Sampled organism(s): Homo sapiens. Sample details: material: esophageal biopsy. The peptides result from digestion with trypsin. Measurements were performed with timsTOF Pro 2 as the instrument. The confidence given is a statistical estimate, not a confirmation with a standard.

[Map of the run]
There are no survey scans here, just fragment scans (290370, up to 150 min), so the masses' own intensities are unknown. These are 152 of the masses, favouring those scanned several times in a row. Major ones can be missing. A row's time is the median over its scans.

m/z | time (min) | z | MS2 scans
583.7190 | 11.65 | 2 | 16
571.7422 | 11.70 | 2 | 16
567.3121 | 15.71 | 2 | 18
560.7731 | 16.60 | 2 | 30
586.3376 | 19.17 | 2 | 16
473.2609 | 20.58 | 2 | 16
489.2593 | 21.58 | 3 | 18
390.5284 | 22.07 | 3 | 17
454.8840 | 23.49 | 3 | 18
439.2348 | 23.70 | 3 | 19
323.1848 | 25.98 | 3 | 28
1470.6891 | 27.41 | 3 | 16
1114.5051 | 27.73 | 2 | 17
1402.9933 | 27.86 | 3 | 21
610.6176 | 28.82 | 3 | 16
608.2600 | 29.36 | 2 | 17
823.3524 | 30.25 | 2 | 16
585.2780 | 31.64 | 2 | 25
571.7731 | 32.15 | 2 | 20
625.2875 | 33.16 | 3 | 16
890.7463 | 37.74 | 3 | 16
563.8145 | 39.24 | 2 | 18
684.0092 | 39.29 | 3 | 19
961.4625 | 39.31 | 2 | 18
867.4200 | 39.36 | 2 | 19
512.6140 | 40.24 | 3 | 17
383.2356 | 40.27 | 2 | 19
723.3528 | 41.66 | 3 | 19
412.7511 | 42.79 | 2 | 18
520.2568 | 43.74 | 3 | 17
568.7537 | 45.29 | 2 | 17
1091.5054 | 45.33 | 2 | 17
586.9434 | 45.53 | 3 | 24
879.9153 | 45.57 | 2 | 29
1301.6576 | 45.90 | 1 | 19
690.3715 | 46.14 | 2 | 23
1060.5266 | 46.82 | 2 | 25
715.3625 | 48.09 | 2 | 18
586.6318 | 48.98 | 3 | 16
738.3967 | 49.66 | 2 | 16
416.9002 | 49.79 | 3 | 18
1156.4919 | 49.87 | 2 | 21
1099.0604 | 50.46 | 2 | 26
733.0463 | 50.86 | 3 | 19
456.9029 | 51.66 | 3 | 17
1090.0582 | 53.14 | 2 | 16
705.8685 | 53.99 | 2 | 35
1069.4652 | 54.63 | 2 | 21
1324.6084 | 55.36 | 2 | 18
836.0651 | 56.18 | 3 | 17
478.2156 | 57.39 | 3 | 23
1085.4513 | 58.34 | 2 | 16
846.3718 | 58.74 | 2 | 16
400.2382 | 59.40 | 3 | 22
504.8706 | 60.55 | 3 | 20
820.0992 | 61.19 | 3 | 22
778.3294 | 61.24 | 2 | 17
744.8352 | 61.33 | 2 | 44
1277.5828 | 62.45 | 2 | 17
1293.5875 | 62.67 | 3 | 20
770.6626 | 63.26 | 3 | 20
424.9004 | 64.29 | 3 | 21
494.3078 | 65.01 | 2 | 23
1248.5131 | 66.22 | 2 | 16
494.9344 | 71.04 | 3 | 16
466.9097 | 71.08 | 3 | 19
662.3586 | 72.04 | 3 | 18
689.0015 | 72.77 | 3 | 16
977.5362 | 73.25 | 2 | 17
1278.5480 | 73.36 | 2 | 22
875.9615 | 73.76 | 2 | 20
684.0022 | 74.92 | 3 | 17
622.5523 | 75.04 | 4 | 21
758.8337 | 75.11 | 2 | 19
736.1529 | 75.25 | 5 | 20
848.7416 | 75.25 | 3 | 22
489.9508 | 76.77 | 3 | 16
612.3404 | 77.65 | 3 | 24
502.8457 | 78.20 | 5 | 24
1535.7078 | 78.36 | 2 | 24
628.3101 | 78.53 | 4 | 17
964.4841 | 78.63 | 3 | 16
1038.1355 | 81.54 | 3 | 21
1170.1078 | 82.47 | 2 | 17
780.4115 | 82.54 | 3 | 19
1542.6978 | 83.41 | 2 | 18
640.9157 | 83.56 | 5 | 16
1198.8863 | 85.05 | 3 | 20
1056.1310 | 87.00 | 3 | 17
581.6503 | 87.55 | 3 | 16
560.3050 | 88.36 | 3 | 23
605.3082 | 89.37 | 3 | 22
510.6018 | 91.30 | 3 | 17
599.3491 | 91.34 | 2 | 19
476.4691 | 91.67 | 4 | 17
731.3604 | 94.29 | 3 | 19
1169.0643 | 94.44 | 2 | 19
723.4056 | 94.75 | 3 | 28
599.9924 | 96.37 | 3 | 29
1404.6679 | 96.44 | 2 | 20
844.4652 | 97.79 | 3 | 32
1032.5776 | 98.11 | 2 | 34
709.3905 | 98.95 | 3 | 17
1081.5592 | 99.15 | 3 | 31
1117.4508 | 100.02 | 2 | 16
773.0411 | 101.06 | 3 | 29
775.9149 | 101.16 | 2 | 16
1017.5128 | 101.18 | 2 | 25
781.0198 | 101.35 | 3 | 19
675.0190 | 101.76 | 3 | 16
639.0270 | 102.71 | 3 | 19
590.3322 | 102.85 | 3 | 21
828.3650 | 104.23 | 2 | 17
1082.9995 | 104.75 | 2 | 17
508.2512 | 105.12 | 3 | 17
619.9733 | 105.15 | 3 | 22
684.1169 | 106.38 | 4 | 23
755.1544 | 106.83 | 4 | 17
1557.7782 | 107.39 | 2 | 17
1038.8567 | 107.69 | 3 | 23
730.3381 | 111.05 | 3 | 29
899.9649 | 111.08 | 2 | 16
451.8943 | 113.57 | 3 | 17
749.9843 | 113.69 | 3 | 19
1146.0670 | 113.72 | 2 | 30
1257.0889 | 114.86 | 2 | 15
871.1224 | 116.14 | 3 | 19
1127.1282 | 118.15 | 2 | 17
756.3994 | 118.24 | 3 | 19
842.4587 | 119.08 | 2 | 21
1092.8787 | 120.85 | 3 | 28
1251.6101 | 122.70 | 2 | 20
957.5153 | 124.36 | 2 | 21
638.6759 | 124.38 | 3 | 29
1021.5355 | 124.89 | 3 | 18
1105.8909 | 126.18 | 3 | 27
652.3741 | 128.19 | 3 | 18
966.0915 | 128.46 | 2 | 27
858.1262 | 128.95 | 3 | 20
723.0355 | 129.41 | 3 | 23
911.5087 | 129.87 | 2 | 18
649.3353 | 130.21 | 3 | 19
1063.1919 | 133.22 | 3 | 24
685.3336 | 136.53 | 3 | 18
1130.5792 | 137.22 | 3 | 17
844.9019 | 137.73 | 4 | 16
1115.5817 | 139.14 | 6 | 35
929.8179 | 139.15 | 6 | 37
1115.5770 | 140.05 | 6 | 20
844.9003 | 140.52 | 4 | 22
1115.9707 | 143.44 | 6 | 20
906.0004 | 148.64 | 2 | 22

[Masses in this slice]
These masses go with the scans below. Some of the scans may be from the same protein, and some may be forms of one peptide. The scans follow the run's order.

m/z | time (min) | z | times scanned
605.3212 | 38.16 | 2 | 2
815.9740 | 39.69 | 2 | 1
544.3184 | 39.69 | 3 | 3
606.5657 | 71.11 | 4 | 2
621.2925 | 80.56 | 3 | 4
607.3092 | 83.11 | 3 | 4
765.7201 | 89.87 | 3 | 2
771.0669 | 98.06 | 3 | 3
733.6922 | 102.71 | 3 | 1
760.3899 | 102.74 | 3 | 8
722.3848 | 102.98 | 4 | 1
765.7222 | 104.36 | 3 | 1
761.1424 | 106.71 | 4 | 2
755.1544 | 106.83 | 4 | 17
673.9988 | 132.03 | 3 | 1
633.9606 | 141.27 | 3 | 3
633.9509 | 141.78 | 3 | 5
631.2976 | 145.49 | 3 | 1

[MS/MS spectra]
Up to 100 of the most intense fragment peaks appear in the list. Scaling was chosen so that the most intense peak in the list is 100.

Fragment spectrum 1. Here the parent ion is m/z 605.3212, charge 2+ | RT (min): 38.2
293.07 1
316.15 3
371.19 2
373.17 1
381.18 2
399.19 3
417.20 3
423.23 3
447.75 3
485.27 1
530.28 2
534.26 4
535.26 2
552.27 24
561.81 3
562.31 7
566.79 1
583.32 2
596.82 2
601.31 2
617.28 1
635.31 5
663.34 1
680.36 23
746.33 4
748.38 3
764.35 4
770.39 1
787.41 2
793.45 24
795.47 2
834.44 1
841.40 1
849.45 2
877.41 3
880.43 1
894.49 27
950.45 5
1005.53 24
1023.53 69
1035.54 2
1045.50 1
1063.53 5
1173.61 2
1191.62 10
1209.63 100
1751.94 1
Shortlist:
* SVETLKEM[Dioxidation]IK [90%]
Protein: Pyruvate kinase PKM (PKM, P14618)
Fragment ions: b(3) (316.15) | b(4)-H2O (399.19) | y(3) (423.23) | y(7)(2+) (447.75) | b(5) (530.28) | y(4)-H2O (534.26) | y(4) (552.27) | y(9)(2+) (561.81) | p-NH3(2+) (596.82) | y(5)-NH3 (663.34) | y(5) (680.36) | b(7)-NH3 (770.39) | b(7) (787.41) | y(6) (793.45) | y(7) (894.49) | b(8) (950.45) | y(8)-H2O (1005.53) | y(8) (1023.53) | a(9) (1035.54) | b(9) (1063.53) | p (1209.63)

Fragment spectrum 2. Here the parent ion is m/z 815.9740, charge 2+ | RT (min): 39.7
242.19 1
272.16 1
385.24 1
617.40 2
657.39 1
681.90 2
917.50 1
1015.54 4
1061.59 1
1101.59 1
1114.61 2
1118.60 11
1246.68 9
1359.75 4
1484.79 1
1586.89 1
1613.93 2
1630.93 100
Shortlist:
* TGLIKGSGTAEVELKK [90%]
Protein: Pyruvate kinase PKM (PKM, P14618)
Fragment ions: b(3) (272.16) | b(4) (385.24) | b(7) (657.39) | b(11) (1015.54) | y(10) (1061.59) | y(11)-NH3 (1101.59) | b(12) (1114.61) | y(11) (1118.60) | y(12) (1246.68) | p (1630.93)

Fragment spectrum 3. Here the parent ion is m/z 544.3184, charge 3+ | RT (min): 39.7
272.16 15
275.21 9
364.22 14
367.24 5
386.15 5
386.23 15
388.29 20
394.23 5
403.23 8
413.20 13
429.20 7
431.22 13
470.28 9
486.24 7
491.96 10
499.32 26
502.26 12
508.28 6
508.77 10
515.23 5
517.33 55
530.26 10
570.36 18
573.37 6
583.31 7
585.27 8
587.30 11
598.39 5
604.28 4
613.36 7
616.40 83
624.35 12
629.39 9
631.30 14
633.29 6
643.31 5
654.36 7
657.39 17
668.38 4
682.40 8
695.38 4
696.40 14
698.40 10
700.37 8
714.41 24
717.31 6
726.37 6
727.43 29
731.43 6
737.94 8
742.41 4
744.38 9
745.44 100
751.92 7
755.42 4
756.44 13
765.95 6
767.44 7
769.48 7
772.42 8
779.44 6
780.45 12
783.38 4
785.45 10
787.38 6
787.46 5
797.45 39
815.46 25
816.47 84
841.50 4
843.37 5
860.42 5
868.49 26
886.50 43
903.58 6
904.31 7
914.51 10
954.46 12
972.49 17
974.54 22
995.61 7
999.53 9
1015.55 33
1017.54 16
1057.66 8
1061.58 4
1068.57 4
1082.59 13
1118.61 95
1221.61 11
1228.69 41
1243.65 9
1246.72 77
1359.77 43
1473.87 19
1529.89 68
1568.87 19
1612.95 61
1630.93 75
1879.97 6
Same neutral mass as scan 2, at another charge and at about the same time. Shared peaks include scan 2's b(3), b(7), b(11), y(10) and y(11).
Shortlist:
* TGLIKGSGTAEVELKK [99%]
Protein: Pyruvate kinase PKM (PKM, P14618)
Fragment ions: b(3) (272.16) | y(2) (275.21) | y(6)-H2O(2+) (364.22) | b(4)-H2O (367.24) | y(3) (388.29) | int AEVE (429.20) | y(4)-H2O (499.32) | b(11)(2+) (508.28) | y(4) (517.33) | b(6) (570.36) | y(5)-H2O (598.39) | y(5) (616.40) | b(7) (657.39) | b(8)-H2O (696.40) | b(8) (714.41) | y(6)-H2O (727.43) | y(6) (745.44) | y(15)-H2O(2+) (756.44) | a(9) (787.46) | b(9)-H2O (797.45) | b(9) (815.46) | y(7) (816.47) | b(10)-H2O (868.49) | b(10) (886.50) | y(9) (974.54) | b(11) (1015.55) | y(10) (1061.58) | y(11) (1118.61) | y(12)-H2O (1228.69) | b(13) (1243.65) | y(13) (1359.77) | y(15) (1529.89) | p (1630.93)

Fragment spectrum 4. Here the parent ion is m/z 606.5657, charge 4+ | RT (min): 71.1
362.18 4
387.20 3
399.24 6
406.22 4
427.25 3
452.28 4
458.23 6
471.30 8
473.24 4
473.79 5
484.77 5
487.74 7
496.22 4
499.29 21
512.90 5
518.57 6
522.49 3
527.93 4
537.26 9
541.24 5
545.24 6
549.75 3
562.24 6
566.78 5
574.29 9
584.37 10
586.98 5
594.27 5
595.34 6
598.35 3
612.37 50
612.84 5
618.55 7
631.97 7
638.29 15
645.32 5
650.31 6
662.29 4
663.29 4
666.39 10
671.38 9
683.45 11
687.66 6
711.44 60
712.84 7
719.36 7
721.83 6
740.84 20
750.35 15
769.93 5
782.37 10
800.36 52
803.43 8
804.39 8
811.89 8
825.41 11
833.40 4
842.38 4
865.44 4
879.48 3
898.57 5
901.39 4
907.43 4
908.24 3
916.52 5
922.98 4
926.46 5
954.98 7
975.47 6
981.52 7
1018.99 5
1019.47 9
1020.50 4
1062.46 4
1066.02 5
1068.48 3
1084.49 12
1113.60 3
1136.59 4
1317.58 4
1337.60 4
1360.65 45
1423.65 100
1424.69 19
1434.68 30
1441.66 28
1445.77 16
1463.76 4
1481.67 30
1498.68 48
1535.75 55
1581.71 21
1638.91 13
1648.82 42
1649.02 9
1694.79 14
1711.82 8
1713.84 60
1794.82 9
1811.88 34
Shortlist:
* KGDVVIVLTGWRP[Oxidation]GSGFTNTM[Oxidation]R [30%]
* KGDVVIVLTGW[Oxidation]RPGSGFTNTM[Oxidation]R [10%]
* something unlisted [60%]
Protein: Pyruvate kinase PKM (PKM, P14618), if the peptide is right
Fragment ions, taking the likeliest candidate: int DVVI (427.25) | y(4)-CH4SO (473.24) | b(5) (499.29) | y(10)-H2O(2+) (541.24) | y(5)-CH4SO (574.29) | b(6)-NH3 (595.34) | b(6) (612.37) | y(5) (638.29) | b(7) (711.44) | y(13)-H2O(2+) (740.84) | y(14)(2+) (800.36) | y(7) (842.38) | y(12)-H2O (1423.65) | y(13)-CH4SO (1434.68) | y(12) (1441.66) | y(13)-NH3 (1481.67) | y(13) (1498.68) | y(14)-H2O (1581.71) | b(16) (1638.91) | y(15)-CH4SO (1648.82) | y(15)-H2O (1694.79) | y(16) (1811.88)

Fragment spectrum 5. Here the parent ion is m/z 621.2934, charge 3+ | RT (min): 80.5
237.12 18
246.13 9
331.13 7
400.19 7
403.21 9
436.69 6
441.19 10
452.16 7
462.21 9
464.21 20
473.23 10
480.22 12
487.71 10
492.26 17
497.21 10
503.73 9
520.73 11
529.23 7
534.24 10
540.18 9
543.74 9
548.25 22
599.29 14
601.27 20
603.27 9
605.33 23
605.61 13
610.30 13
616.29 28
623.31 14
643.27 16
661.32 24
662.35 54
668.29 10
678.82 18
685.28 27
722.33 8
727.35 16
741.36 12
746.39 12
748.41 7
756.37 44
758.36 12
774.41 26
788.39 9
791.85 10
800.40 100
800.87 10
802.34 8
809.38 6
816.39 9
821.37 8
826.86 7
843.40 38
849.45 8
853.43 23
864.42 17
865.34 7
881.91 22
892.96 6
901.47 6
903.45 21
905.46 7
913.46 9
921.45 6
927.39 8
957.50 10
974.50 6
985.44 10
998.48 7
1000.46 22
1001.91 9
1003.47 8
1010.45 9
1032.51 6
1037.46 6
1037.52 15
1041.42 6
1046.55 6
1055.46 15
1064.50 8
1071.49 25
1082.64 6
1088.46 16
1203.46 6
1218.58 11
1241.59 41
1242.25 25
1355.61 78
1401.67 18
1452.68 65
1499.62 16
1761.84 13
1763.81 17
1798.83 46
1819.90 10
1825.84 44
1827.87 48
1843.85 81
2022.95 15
Shortlist:
* RFDEILEASDGIM[Oxidation]VAR plus an aluminium ion in place of three protons (+23.958 Da), site not determined [40%]
* something unlisted [60%]
Protein: Pyruvate kinase PKM (PKM, P14618), if the peptide is right
Fragment ions: y(9)(2+) (480.22) | y(4) (492.26) | b(4) (548.25) | y(11)(2+) (601.27) | y(5) (605.33) | b(5) (661.32) | y(13)(2+) (722.33) | b(6) (774.41) | b(7) (903.45) | b(8) (974.50) | y(10) (1088.46) | b(13)-H2O (1499.62)

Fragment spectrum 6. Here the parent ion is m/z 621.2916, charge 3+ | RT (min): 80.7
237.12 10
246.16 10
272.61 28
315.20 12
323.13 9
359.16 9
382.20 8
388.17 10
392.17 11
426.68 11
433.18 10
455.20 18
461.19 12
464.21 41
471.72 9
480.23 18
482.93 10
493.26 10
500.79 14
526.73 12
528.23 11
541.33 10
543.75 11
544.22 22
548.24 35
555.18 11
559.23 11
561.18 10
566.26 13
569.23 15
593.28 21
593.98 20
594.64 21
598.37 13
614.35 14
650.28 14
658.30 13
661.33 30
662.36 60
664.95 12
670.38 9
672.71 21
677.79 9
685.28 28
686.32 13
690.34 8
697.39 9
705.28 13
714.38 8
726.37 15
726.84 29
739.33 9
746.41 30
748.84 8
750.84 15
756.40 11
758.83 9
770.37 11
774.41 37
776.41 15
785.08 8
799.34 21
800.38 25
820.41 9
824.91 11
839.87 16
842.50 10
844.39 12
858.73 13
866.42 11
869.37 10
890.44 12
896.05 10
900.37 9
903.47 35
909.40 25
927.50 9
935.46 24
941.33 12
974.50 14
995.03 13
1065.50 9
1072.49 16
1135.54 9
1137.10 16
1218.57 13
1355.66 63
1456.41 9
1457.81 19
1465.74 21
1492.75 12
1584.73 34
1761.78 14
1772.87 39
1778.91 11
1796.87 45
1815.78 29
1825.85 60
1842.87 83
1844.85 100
Shortlist:
* RFDEILEASDGIM[Oxidation]VAR + an aluminium ion in place of three protons (+23.958 Da) (site open) [40%]
* something unlisted [60%]
Protein: Pyruvate kinase PKM (PKM, P14618), if the peptide is right
Fragment ions: b(7)-H2O(2+) (455.20) | b(7)(2+) (464.21) | b(4) (548.24) | b(5) (661.33) | y(6) (662.36) | b(6)-H2O (756.40) | b(6) (774.41) | b(15)(2+) (844.39) | b(7)-H2O (909.40) | y(9) (935.46)

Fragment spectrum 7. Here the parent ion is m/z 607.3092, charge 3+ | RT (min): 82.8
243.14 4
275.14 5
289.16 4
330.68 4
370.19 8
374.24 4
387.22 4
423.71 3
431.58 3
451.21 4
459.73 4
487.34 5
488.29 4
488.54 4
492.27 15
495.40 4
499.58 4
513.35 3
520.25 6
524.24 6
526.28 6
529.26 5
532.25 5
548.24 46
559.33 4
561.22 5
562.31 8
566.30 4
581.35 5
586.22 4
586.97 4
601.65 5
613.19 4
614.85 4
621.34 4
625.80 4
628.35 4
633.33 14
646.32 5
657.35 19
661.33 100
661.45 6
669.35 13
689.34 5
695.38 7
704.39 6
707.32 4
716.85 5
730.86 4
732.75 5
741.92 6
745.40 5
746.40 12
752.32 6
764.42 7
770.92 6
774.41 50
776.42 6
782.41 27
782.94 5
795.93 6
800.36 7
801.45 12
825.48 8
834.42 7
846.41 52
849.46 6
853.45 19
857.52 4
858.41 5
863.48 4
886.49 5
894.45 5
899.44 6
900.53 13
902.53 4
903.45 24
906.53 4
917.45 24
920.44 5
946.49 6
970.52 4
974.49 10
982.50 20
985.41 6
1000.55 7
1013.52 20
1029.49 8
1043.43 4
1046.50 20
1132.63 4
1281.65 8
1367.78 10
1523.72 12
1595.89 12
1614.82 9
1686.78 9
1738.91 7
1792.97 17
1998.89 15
Shortlist:
* RFDEILEASD[Dehydrated]GIM[Oxidation]VAR [20%]
* RFDEILEAS[Dehydrated]DGIM[Oxidation]VAR [15%]
* something unlisted [65%]
Protein: Pyruvate kinase PKM (PKM, P14618), if the peptide is right
Fragment ions, taking the likeliest candidate: y(8)(2+) (423.71) | y(4) (492.27) | b(4) (548.24) | a(5) (633.33) | b(5) (661.33) | b(6) (774.41) | y(8)-CH4SO (782.41) | y(8) (846.41) | y(9)-CH4SO (853.45) | y(9)-H2O (899.44) | b(7) (903.45) | y(9) (917.45) | a(8) (946.49) | b(8) (974.49) | y(10)-CH4SO (982.50) | y(10) (1046.50)

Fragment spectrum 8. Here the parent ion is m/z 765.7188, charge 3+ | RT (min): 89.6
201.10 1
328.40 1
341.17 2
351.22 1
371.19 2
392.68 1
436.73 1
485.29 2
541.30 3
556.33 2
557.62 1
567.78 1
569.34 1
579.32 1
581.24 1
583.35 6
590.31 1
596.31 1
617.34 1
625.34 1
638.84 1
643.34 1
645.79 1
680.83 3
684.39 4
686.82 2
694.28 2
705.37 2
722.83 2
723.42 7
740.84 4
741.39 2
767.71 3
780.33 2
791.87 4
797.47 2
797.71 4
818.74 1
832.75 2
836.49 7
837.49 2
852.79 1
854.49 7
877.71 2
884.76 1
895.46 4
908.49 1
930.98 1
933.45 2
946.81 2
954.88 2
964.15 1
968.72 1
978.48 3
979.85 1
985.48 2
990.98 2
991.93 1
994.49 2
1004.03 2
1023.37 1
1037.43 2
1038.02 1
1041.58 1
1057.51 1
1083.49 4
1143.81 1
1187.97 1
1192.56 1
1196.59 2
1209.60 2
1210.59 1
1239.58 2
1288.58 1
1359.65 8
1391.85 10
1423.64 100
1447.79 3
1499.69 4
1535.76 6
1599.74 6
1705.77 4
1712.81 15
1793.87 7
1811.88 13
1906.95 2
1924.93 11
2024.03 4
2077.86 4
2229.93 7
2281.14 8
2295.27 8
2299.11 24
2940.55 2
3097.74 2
Shortlist:
* GDVVIVLTGW[Oxidation]RP[Oxidation]GSGFTNTMR [20%]
* GDVVIVLTGW[Oxidation]RPGSGFTNTM[Oxidation]R [15%]
* something unlisted [65%]
Protein: Pyruvate kinase PKM (PKM, P14618), if the peptide is right
Fragment ions, taking the likeliest candidate: b(4) (371.19) | b(6) (583.35) | y(13)-H2O(2+) (740.84) | y(14)-NH3(2+) (791.87) | b(8) (797.47) | b(9)-H2O (836.49) | b(9) (854.49) | y(18)-NH3(2+) (1004.03) | y(10) (1083.49) | y(11) (1239.58) | y(12)-H2O (1423.64) | y(14) (1599.74) | y(15) (1712.81) | y(16)-H2O (1793.87) | y(16) (1811.88) | y(17)-H2O (1906.95) | y(17) (1924.93) | y(18) (2024.03)

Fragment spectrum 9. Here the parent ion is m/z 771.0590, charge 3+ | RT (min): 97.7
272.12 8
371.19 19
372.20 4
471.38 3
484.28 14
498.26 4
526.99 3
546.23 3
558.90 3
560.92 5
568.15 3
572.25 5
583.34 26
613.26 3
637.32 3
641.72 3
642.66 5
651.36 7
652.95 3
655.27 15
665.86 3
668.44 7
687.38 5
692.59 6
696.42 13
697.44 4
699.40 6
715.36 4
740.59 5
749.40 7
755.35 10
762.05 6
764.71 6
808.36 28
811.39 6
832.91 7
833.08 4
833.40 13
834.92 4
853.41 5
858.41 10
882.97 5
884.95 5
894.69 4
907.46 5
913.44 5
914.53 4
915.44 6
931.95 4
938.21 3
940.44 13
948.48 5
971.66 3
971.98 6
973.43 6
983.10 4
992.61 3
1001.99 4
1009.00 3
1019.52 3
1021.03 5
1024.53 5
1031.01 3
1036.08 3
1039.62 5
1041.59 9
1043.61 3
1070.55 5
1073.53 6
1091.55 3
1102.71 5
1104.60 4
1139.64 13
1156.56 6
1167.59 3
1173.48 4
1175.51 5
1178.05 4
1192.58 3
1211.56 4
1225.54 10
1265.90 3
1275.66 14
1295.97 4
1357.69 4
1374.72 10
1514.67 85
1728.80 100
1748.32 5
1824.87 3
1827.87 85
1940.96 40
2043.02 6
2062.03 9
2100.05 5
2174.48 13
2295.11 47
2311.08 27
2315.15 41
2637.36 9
Shortlist:
* GDVVIVLTGW[Dioxidation]RP[Oxidation]GSGFTNTMR [20%]
* GDVVIVLTGW[Dioxidation]RPGSGFTNTM[Oxidation]R [10%]
* something unlisted [70%]
Protein: Pyruvate kinase PKM (PKM, P14618), if the peptide is right
Fragment ions, taking the likeliest candidate: b(3) (272.12) | b(4) (371.19) | b(5) (484.28) | b(6) (583.34) | b(7) (696.42) | y(14)(2+) (808.36) | y(13) (1514.67) | y(15) (1728.80) | y(16) (1827.87) | y(17) (1940.96)

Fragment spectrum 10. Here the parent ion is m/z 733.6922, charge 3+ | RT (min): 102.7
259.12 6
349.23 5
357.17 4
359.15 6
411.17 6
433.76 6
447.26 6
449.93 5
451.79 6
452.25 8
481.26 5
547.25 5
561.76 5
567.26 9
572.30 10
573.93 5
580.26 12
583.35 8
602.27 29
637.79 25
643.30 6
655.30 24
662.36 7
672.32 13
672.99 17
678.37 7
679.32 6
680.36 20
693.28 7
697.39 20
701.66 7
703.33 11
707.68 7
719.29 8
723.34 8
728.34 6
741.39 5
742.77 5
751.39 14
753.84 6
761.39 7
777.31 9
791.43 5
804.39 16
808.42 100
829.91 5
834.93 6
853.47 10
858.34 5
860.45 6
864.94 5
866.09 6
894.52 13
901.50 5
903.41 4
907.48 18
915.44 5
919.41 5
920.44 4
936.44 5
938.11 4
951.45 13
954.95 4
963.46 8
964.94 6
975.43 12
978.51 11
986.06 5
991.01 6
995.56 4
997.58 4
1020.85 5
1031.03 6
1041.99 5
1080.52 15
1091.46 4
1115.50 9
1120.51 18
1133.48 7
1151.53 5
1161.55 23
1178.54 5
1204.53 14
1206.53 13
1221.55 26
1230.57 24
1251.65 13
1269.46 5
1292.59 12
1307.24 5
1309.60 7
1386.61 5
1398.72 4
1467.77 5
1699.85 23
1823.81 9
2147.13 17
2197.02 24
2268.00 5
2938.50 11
Shortlist:
* LAPITSDPTEATAVGAVEASFK plus an aluminium ion in place of three protons (+23.958 Da), site not determined [40%]
* something unlisted [60%]
Protein: Pyruvate kinase PKM (PKM, P14618), if the peptide is right
Fragment ions: int GAVE (357.17) | y(4) (452.25) | y(10)-NH3(2+) (481.26) | b(6) (583.35) | y(6)-H2O (662.36) | y(20)(3+) (672.32) | y(6) (680.36) | y(7) (751.39) | y(8) (808.42) | y(9) (907.48) | b(9) (920.44) | y(10) (978.51) | b(11) (1120.51) | b(12) (1221.55) | b(13) (1292.59)

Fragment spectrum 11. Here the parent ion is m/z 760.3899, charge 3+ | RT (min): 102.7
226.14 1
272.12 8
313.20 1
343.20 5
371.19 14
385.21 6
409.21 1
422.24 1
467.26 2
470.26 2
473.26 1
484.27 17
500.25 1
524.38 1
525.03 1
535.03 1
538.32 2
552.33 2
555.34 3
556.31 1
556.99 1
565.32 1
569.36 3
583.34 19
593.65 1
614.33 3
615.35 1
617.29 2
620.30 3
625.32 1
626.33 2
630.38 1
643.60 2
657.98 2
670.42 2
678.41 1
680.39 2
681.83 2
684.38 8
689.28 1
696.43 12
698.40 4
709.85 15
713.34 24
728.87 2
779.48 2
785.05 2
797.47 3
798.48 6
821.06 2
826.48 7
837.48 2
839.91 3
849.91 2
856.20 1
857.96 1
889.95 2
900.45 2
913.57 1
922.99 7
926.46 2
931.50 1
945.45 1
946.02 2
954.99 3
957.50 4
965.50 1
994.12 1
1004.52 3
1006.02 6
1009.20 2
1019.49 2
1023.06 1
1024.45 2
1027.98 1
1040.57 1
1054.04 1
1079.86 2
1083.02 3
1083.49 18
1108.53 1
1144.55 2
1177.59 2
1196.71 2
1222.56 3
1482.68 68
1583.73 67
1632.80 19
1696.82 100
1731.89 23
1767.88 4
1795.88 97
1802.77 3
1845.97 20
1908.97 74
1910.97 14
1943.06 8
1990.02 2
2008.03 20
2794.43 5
Shortlist:
* GDVVIVLTGWRPGSGFTNTM[Oxidation]R [99%]
Protein: Pyruvate kinase PKM (PKM, P14618)
Fragment ions: b(3) (272.12) | a(4) (343.20) | b(4) (371.19) | b(5) (484.27) | b(6)-H2O (565.32) | b(6) (583.34) | y(11)(2+) (620.30) | b(7)-H2O (678.41) | b(7) (696.43) | y(12)(2+) (713.34) | b(8) (797.47) | y(15)-H2O(2+) (839.91) | y(16)-NH3(2+) (889.95) | y(17)-CH4SO(2+) (922.99) | y(17)(2+) (954.99) | y(18)(2+) (1004.52) | y(10)-CH4SO (1019.49) | b(10) (1040.57) | y(19)(2+) (1054.04) | y(10) (1083.49) | y(11)-NH3 (1222.56) | y(13) (1482.68) | y(14) (1583.73) | y(15) (1696.82) | y(16)-CH4SO (1731.89) | y(16) (1795.88) | y(17) (1908.97) | y(18)-H2O (1990.02) | y(18) (2008.03)

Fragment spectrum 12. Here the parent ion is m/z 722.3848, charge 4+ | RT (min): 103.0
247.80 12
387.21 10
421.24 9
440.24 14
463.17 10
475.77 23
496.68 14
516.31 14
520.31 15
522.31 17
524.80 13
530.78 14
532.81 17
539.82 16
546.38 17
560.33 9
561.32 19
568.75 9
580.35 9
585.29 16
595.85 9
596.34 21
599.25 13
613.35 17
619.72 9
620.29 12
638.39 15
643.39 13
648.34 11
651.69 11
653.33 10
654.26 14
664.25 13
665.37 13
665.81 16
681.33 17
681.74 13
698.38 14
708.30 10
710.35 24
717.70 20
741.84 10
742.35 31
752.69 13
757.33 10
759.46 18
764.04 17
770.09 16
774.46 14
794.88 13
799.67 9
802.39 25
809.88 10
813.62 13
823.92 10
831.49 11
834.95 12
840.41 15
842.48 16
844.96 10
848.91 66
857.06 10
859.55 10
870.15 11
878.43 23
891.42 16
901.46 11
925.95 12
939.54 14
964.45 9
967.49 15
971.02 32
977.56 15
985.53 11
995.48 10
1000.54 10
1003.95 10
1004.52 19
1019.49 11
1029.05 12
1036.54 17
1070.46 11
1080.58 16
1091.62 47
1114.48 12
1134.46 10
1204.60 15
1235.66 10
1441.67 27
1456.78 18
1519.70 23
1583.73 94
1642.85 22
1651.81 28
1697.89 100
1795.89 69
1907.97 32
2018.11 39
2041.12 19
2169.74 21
Relative to scan 11, this peptide measures about 607.36 Da heavier. The peaks in common include that scan's y(11)(2+), y(14), y(16) and y(18)(2+). Shifted by that mass: scan 11's b(5) to 1091.62 (b(10) here).
Shortlist:
* GFFKKGDVVIVLTGWRPGSGFTNTM[Oxidation]R [90%]
Protein: Pyruvate kinase PKM (PKM, P14618)
Fragment ions: b(8)(2+) (440.24) | b(11)(2+) (595.85) | y(11)(2+) (620.29) | b(12)-H2O(2+) (643.39) | b(6)-NH3 (648.34) | b(6) (665.37) | y(13)(2+) (741.84) | y(15)-NH3(2+) (840.41) | y(15)(2+) (848.91) | b(18)-NH3(2+) (971.02) | y(18)(2+) (1004.52) | y(10)-CH4SO (1019.49) | b(10) (1091.62) | y(14) (1583.73) | y(16) (1795.89)

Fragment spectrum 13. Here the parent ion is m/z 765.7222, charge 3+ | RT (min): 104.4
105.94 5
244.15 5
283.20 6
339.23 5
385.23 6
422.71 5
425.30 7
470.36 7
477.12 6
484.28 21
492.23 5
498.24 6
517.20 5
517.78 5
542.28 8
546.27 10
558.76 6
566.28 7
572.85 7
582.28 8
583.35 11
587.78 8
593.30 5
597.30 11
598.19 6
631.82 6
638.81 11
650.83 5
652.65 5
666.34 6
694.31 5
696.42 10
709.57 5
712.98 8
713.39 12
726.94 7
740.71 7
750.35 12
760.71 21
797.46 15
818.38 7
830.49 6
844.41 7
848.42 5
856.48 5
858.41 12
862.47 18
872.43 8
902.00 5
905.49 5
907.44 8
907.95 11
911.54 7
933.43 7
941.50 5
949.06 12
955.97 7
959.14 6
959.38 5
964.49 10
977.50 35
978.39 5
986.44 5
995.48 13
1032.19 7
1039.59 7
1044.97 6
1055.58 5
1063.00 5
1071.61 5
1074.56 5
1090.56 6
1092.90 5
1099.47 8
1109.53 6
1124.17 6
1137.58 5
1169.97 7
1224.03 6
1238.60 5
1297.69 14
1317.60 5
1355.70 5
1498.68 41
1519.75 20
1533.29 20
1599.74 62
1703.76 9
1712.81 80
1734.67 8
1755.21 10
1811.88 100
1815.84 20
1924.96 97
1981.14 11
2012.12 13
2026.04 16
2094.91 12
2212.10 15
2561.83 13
Shortlist: no reliable match

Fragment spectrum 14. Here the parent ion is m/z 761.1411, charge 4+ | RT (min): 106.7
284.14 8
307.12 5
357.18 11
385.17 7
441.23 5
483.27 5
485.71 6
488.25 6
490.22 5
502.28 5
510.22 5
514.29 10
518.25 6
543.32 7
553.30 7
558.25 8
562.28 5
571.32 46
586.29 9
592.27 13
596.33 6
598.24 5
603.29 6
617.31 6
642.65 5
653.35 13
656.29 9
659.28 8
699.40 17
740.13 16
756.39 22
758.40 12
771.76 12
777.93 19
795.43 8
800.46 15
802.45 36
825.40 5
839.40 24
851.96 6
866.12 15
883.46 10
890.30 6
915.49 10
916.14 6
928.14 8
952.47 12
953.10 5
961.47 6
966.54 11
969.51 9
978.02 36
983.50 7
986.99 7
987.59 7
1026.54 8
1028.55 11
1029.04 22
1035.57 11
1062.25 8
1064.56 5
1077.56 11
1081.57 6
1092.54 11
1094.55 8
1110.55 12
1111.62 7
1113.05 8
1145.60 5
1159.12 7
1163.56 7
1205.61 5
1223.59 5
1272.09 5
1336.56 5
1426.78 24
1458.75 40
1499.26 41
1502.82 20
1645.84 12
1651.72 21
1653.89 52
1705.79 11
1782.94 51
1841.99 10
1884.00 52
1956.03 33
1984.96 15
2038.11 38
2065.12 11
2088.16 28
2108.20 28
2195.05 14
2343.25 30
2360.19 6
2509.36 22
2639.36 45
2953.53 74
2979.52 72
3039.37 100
Shortlist:
* TATESFASDPILYRPVAVALDTKGPEIR, carrying an aluminium ion in place of three protons (+23.958 Da) at an undetermined site [40%]
* something unlisted [60%]
Protein: Pyruvate kinase PKM (PKM, P14618), if the peptide is right
Fragment ions: b(4)-H2O (385.17) | b(5) (490.22) | y(4) (514.29) | y(9)-NH3(2+) (518.25) | y(5)-H2O (553.30) | y(10)(2+) (562.28) | y(5) (571.32) | y(6) (699.40) | y(7) (800.46) | y(22)(3+) (802.45) | b(15)(2+) (825.40) | b(19)-NH3(2+) (986.99) | b(21)-NH3(2+) (1113.05) | y(21)-NH3(2+) (1159.12) | b(22)-NH3(2+) (1163.56) | y(11)-NH3 (1205.61) | y(24) (2639.36)

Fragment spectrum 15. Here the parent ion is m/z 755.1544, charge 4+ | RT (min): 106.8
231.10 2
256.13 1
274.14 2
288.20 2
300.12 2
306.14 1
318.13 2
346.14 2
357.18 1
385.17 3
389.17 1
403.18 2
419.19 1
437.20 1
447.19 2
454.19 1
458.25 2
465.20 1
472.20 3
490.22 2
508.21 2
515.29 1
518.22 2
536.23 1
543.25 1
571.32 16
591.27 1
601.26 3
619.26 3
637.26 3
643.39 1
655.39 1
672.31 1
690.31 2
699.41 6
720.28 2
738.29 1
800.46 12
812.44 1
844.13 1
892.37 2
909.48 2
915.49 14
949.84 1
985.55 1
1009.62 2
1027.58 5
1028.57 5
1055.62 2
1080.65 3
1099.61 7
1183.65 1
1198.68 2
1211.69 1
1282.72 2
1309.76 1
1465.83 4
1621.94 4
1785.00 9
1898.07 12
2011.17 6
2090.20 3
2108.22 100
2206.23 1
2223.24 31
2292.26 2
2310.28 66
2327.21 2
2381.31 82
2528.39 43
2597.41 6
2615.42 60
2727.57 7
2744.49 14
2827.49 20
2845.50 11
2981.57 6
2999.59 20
Shortlist:
* TATESFASDPILYRPVAVALDTKGPEIR [99%]
Protein: Pyruvate kinase PKM (PKM, P14618)
Fragment ions: b(3)-H2O (256.13) | b(3) (274.14) | y(2) (288.20) | int SDP (300.12) | int SFA (306.14) | int TES (318.13) | b(4)-H2O (385.17) | b(4) (403.18) | y(8)(2+) (458.25) | int TESF (465.20) | b(5)-H2O (472.20) | b(5) (490.22) | y(5) (571.32) | b(6)-H2O (619.26) | int PILYR (643.39) | b(7)-H2O (690.31) | y(6) (699.41) | y(7) (800.46) | b(9)-H2O (892.37) | y(8) (915.49) | y(9) (1028.57) | y(10) (1099.61) | y(11) (1198.68) | y(14) (1465.83) | y(15) (1621.94) | y(16) (1785.00) | y(17) (1898.07) | y(18) (2011.17) | y(19)-H2O (2090.20) | y(19) (2108.22) | y(20)-NH3 (2206.23) | y(20) (2223.24) | y(21)-H2O (2292.26) | y(21) (2310.28) | y(22) (2381.31) | y(23) (2528.39) | y(24)-H2O (2597.41) | y(24) (2615.42) | y(25) (2744.49) | y(26)-H2O (2827.49) | y(26) (2845.50)

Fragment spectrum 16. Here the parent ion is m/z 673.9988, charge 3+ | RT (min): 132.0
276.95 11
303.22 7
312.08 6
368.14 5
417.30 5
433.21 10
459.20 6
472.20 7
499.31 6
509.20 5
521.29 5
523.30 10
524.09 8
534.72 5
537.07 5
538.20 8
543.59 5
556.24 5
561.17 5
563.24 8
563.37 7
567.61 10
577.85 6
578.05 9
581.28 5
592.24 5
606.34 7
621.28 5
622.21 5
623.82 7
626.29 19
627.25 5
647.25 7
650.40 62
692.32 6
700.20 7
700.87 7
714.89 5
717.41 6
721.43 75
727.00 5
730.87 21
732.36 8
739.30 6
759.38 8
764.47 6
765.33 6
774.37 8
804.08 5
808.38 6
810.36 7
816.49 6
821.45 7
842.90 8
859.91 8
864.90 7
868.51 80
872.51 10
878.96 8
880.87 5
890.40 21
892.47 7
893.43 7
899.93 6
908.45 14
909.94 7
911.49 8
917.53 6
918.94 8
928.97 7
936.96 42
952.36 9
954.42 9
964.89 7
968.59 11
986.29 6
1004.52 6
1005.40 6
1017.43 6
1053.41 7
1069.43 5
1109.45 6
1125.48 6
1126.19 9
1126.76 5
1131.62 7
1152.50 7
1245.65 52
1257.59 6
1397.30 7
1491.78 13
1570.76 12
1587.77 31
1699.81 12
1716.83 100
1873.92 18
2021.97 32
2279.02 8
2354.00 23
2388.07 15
Shortlist:
* FGVEQDVDM[Dioxidation]VFASFIRK [90%]
Protein: Pyruvate kinase PKM (PKM, P14618)
Fragment ions: b(4) (433.21) | int VEQD (472.20) | y(4) (563.37) | y(5) (650.40) | y(6) (721.43) | y(7) (868.51) | b(8) (890.40) | y(15)-NH3(2+) (899.93) | y(15)(2+) (908.45) | y(16)(2+) (936.96) | b(9) (1053.41) | b(10) (1152.50) | y(10) (1245.65) | y(13)-NH3 (1570.76) | y(13) (1587.77) | y(14)-NH3 (1699.81) | y(14) (1716.83)

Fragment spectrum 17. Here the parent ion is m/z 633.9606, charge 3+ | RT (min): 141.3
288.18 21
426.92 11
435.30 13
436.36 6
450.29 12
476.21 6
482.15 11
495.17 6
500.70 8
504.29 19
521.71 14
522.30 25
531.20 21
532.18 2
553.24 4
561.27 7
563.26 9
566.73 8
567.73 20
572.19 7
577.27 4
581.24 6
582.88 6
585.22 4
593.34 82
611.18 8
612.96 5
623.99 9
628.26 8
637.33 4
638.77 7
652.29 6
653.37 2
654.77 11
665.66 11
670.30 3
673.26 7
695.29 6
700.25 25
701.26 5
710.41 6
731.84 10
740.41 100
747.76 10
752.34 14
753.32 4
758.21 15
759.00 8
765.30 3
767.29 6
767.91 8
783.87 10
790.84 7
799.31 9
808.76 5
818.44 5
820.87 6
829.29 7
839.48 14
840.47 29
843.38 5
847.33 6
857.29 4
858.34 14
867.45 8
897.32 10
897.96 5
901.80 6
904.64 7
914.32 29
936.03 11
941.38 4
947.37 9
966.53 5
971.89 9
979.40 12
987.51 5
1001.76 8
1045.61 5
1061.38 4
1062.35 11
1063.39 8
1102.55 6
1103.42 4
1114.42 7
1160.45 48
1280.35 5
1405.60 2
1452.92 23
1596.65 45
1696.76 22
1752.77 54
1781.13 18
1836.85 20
Shortlist:
* FGVEQDVDM[Oxidation]VFASFIR plus an aluminium ion in place of three protons (+23.958 Da), site not determined [90%]
Protein: Pyruvate kinase PKM (PKM, P14618)
Fragment ions: y(4)-H2O (504.29) | y(4) (522.30) | b(5) (561.27) | y(5) (593.34) | y(11)(2+) (670.30) | b(6) (700.25) | y(6) (740.41) | b(7) (799.31) | y(7) (839.48) | b(8)-NH3 (897.32) | b(9) (1061.38) | b(10) (1160.45) | y(15) (1752.77)

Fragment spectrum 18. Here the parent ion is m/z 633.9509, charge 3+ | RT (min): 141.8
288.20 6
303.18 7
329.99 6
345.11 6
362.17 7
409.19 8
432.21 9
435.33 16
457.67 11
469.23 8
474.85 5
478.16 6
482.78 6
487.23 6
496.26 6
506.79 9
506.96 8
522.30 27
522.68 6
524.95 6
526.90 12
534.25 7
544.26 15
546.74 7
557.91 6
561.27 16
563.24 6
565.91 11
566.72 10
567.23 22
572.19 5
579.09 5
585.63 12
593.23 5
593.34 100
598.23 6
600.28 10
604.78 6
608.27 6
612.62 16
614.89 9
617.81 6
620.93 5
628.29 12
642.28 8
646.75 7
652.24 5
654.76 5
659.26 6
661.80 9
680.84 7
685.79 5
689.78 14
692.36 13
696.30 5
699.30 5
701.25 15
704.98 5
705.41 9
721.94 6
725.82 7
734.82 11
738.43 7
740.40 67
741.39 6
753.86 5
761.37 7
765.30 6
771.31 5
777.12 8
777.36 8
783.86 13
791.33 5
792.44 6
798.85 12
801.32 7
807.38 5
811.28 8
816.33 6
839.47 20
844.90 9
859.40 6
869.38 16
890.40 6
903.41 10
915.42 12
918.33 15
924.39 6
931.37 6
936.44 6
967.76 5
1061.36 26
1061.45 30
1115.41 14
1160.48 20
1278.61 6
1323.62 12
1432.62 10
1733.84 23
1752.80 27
The same precursor as scan 17. A modification may sit on another residue here, which would move the fragments between the two sites. Shared peaks include scan 17's b(5), b(9), y(4), y(5), y(6), y(7) and y(15).
Shortlist:
* FGVEQDVDM[Oxidation]VFASFIR and an aluminium ion in place of three protons (+23.958 Da), position not fixed by the fragments [90%]
Protein: Pyruvate kinase PKM (PKM, P14618)
Fragment ions: y(2) (288.20) | y(4) (522.30) | b(5) (561.27) | y(9)(2+) (563.24) | y(5) (593.34) | p-CH4SO(3+) (612.62) | p-NH3(3+) (628.29) | b(6)-NH3 (659.26) | y(11)-NH3(2+) (661.80) | y(12)-NH3(2+) (725.82) | y(6) (740.40) | y(13)(2+) (798.85) | y(7) (839.47) | b(9) (1061.36) | y(15) (1752.80)

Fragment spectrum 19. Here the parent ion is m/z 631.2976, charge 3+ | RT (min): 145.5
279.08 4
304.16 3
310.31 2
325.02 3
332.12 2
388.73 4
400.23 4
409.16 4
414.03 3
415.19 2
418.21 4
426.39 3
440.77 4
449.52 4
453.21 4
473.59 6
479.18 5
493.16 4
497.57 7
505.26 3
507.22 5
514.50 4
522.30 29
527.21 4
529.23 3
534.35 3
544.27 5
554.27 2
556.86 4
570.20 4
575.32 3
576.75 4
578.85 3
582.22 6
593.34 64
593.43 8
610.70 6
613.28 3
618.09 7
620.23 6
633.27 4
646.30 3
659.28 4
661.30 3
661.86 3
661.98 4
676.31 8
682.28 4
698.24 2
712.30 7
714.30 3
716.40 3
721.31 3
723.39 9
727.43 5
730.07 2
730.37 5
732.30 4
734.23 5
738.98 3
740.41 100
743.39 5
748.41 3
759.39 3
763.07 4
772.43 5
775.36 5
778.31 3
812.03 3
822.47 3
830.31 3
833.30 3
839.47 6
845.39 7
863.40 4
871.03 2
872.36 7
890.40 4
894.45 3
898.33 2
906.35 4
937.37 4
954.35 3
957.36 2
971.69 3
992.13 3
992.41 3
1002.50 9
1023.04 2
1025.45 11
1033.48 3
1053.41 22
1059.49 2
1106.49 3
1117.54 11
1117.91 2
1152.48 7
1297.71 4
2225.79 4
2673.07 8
Shortlist:
* FGVEQDVDM[Dioxidation]VFASFIR [40%]
* something unlisted [60%]
Protein: Pyruvate kinase PKM (PKM, P14618), if the peptide is right
Fragment ions: b(4)-H2O (415.19) | int DVDM[Dioxidation] (493.16) | y(4) (522.30) | y(5)-H2O (575.32) | y(5) (593.34) | y(6) (740.41) | b(7) (775.36) | y(7) (839.47) | y(8) (1002.50) | b(9) (1053.41) | y(9) (1117.54) | b(10) (1152.48)

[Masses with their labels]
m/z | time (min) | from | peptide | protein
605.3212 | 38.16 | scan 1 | SVETLKEM[Dioxidation]IK | PKM
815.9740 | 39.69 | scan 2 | TGLIKGSGTAEVELKK | PKM
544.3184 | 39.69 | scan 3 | TGLIKGSGTAEVELKK | PKM
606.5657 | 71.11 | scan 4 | KGDVVIVLTGWRP[Oxidation]GSGFTNTM[Oxidation]R (only a guess) | PKM, if the peptide is right
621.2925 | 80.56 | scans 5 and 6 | RFDEILEASDGIM[Oxidation]VAR with an aluminium ion in place of three protons (+23.958 Da) (unlocalised) (only a guess) | PKM, if the peptide is right
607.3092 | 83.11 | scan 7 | RFDEILEASD[Dehydrated]GIM[Oxidation]VAR (only a guess) | PKM, if the peptide is right
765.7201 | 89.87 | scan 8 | GDVVIVLTGW[Oxidation]RP[Oxidation]GSGFTNTMR (only a guess) | PKM, if the peptide is right
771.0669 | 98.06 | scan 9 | GDVVIVLTGW[Dioxidation]RP[Oxidation]GSGFTNTMR (only a guess) | PKM, if the peptide is right
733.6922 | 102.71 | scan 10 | LAPITSDPTEATAVGAVEASFK, carrying an aluminium ion in place of three protons (+23.958 Da) at an undetermined site (only a guess) | PKM, if the peptide is right
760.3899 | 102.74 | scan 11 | GDVVIVLTGWRPGSGFTNTM[Oxidation]R | PKM
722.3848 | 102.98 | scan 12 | GFFKKGDVVIVLTGWRPGSGFTNTM[Oxidation]R | PKM
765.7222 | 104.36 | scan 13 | no label | -
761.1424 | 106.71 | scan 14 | TATESFASDPILYRPVAVALDTKGPEIR + an aluminium ion in place of three protons (+23.958 Da) (site open) (only a guess) | PKM, if the peptide is right
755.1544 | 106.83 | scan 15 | TATESFASDPILYRPVAVALDTKGPEIR | PKM
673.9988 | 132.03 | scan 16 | FGVEQDVDM[Dioxidation]VFASFIRK | PKM
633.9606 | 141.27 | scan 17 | FGVEQDVDM[Oxidation]VFASFIR plus an aluminium ion in place of three protons (+23.958 Da), site not determined | PKM
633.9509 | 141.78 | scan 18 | FGVEQDVDM[Oxidation]VFASFIR + an aluminium ion in place of three protons (+23.958 Da) (site open) | PKM
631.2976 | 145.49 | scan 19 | FGVEQDVDM[Dioxidation]VFASFIR (only a guess) | PKM, if the peptide is right

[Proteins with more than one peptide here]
- Scans 1, 2, 3, 11, 12, 15, 16, 17 and 18: 7 peptides of Pyruvate kinase PKM (PKM, P14618). These scans cover residues 57-66, 93-136, 231-247 and 501-526 of its 531 residues. Scans 4, 5, 6, 7, 8, 9, 10, 14 and 19 may belong here too.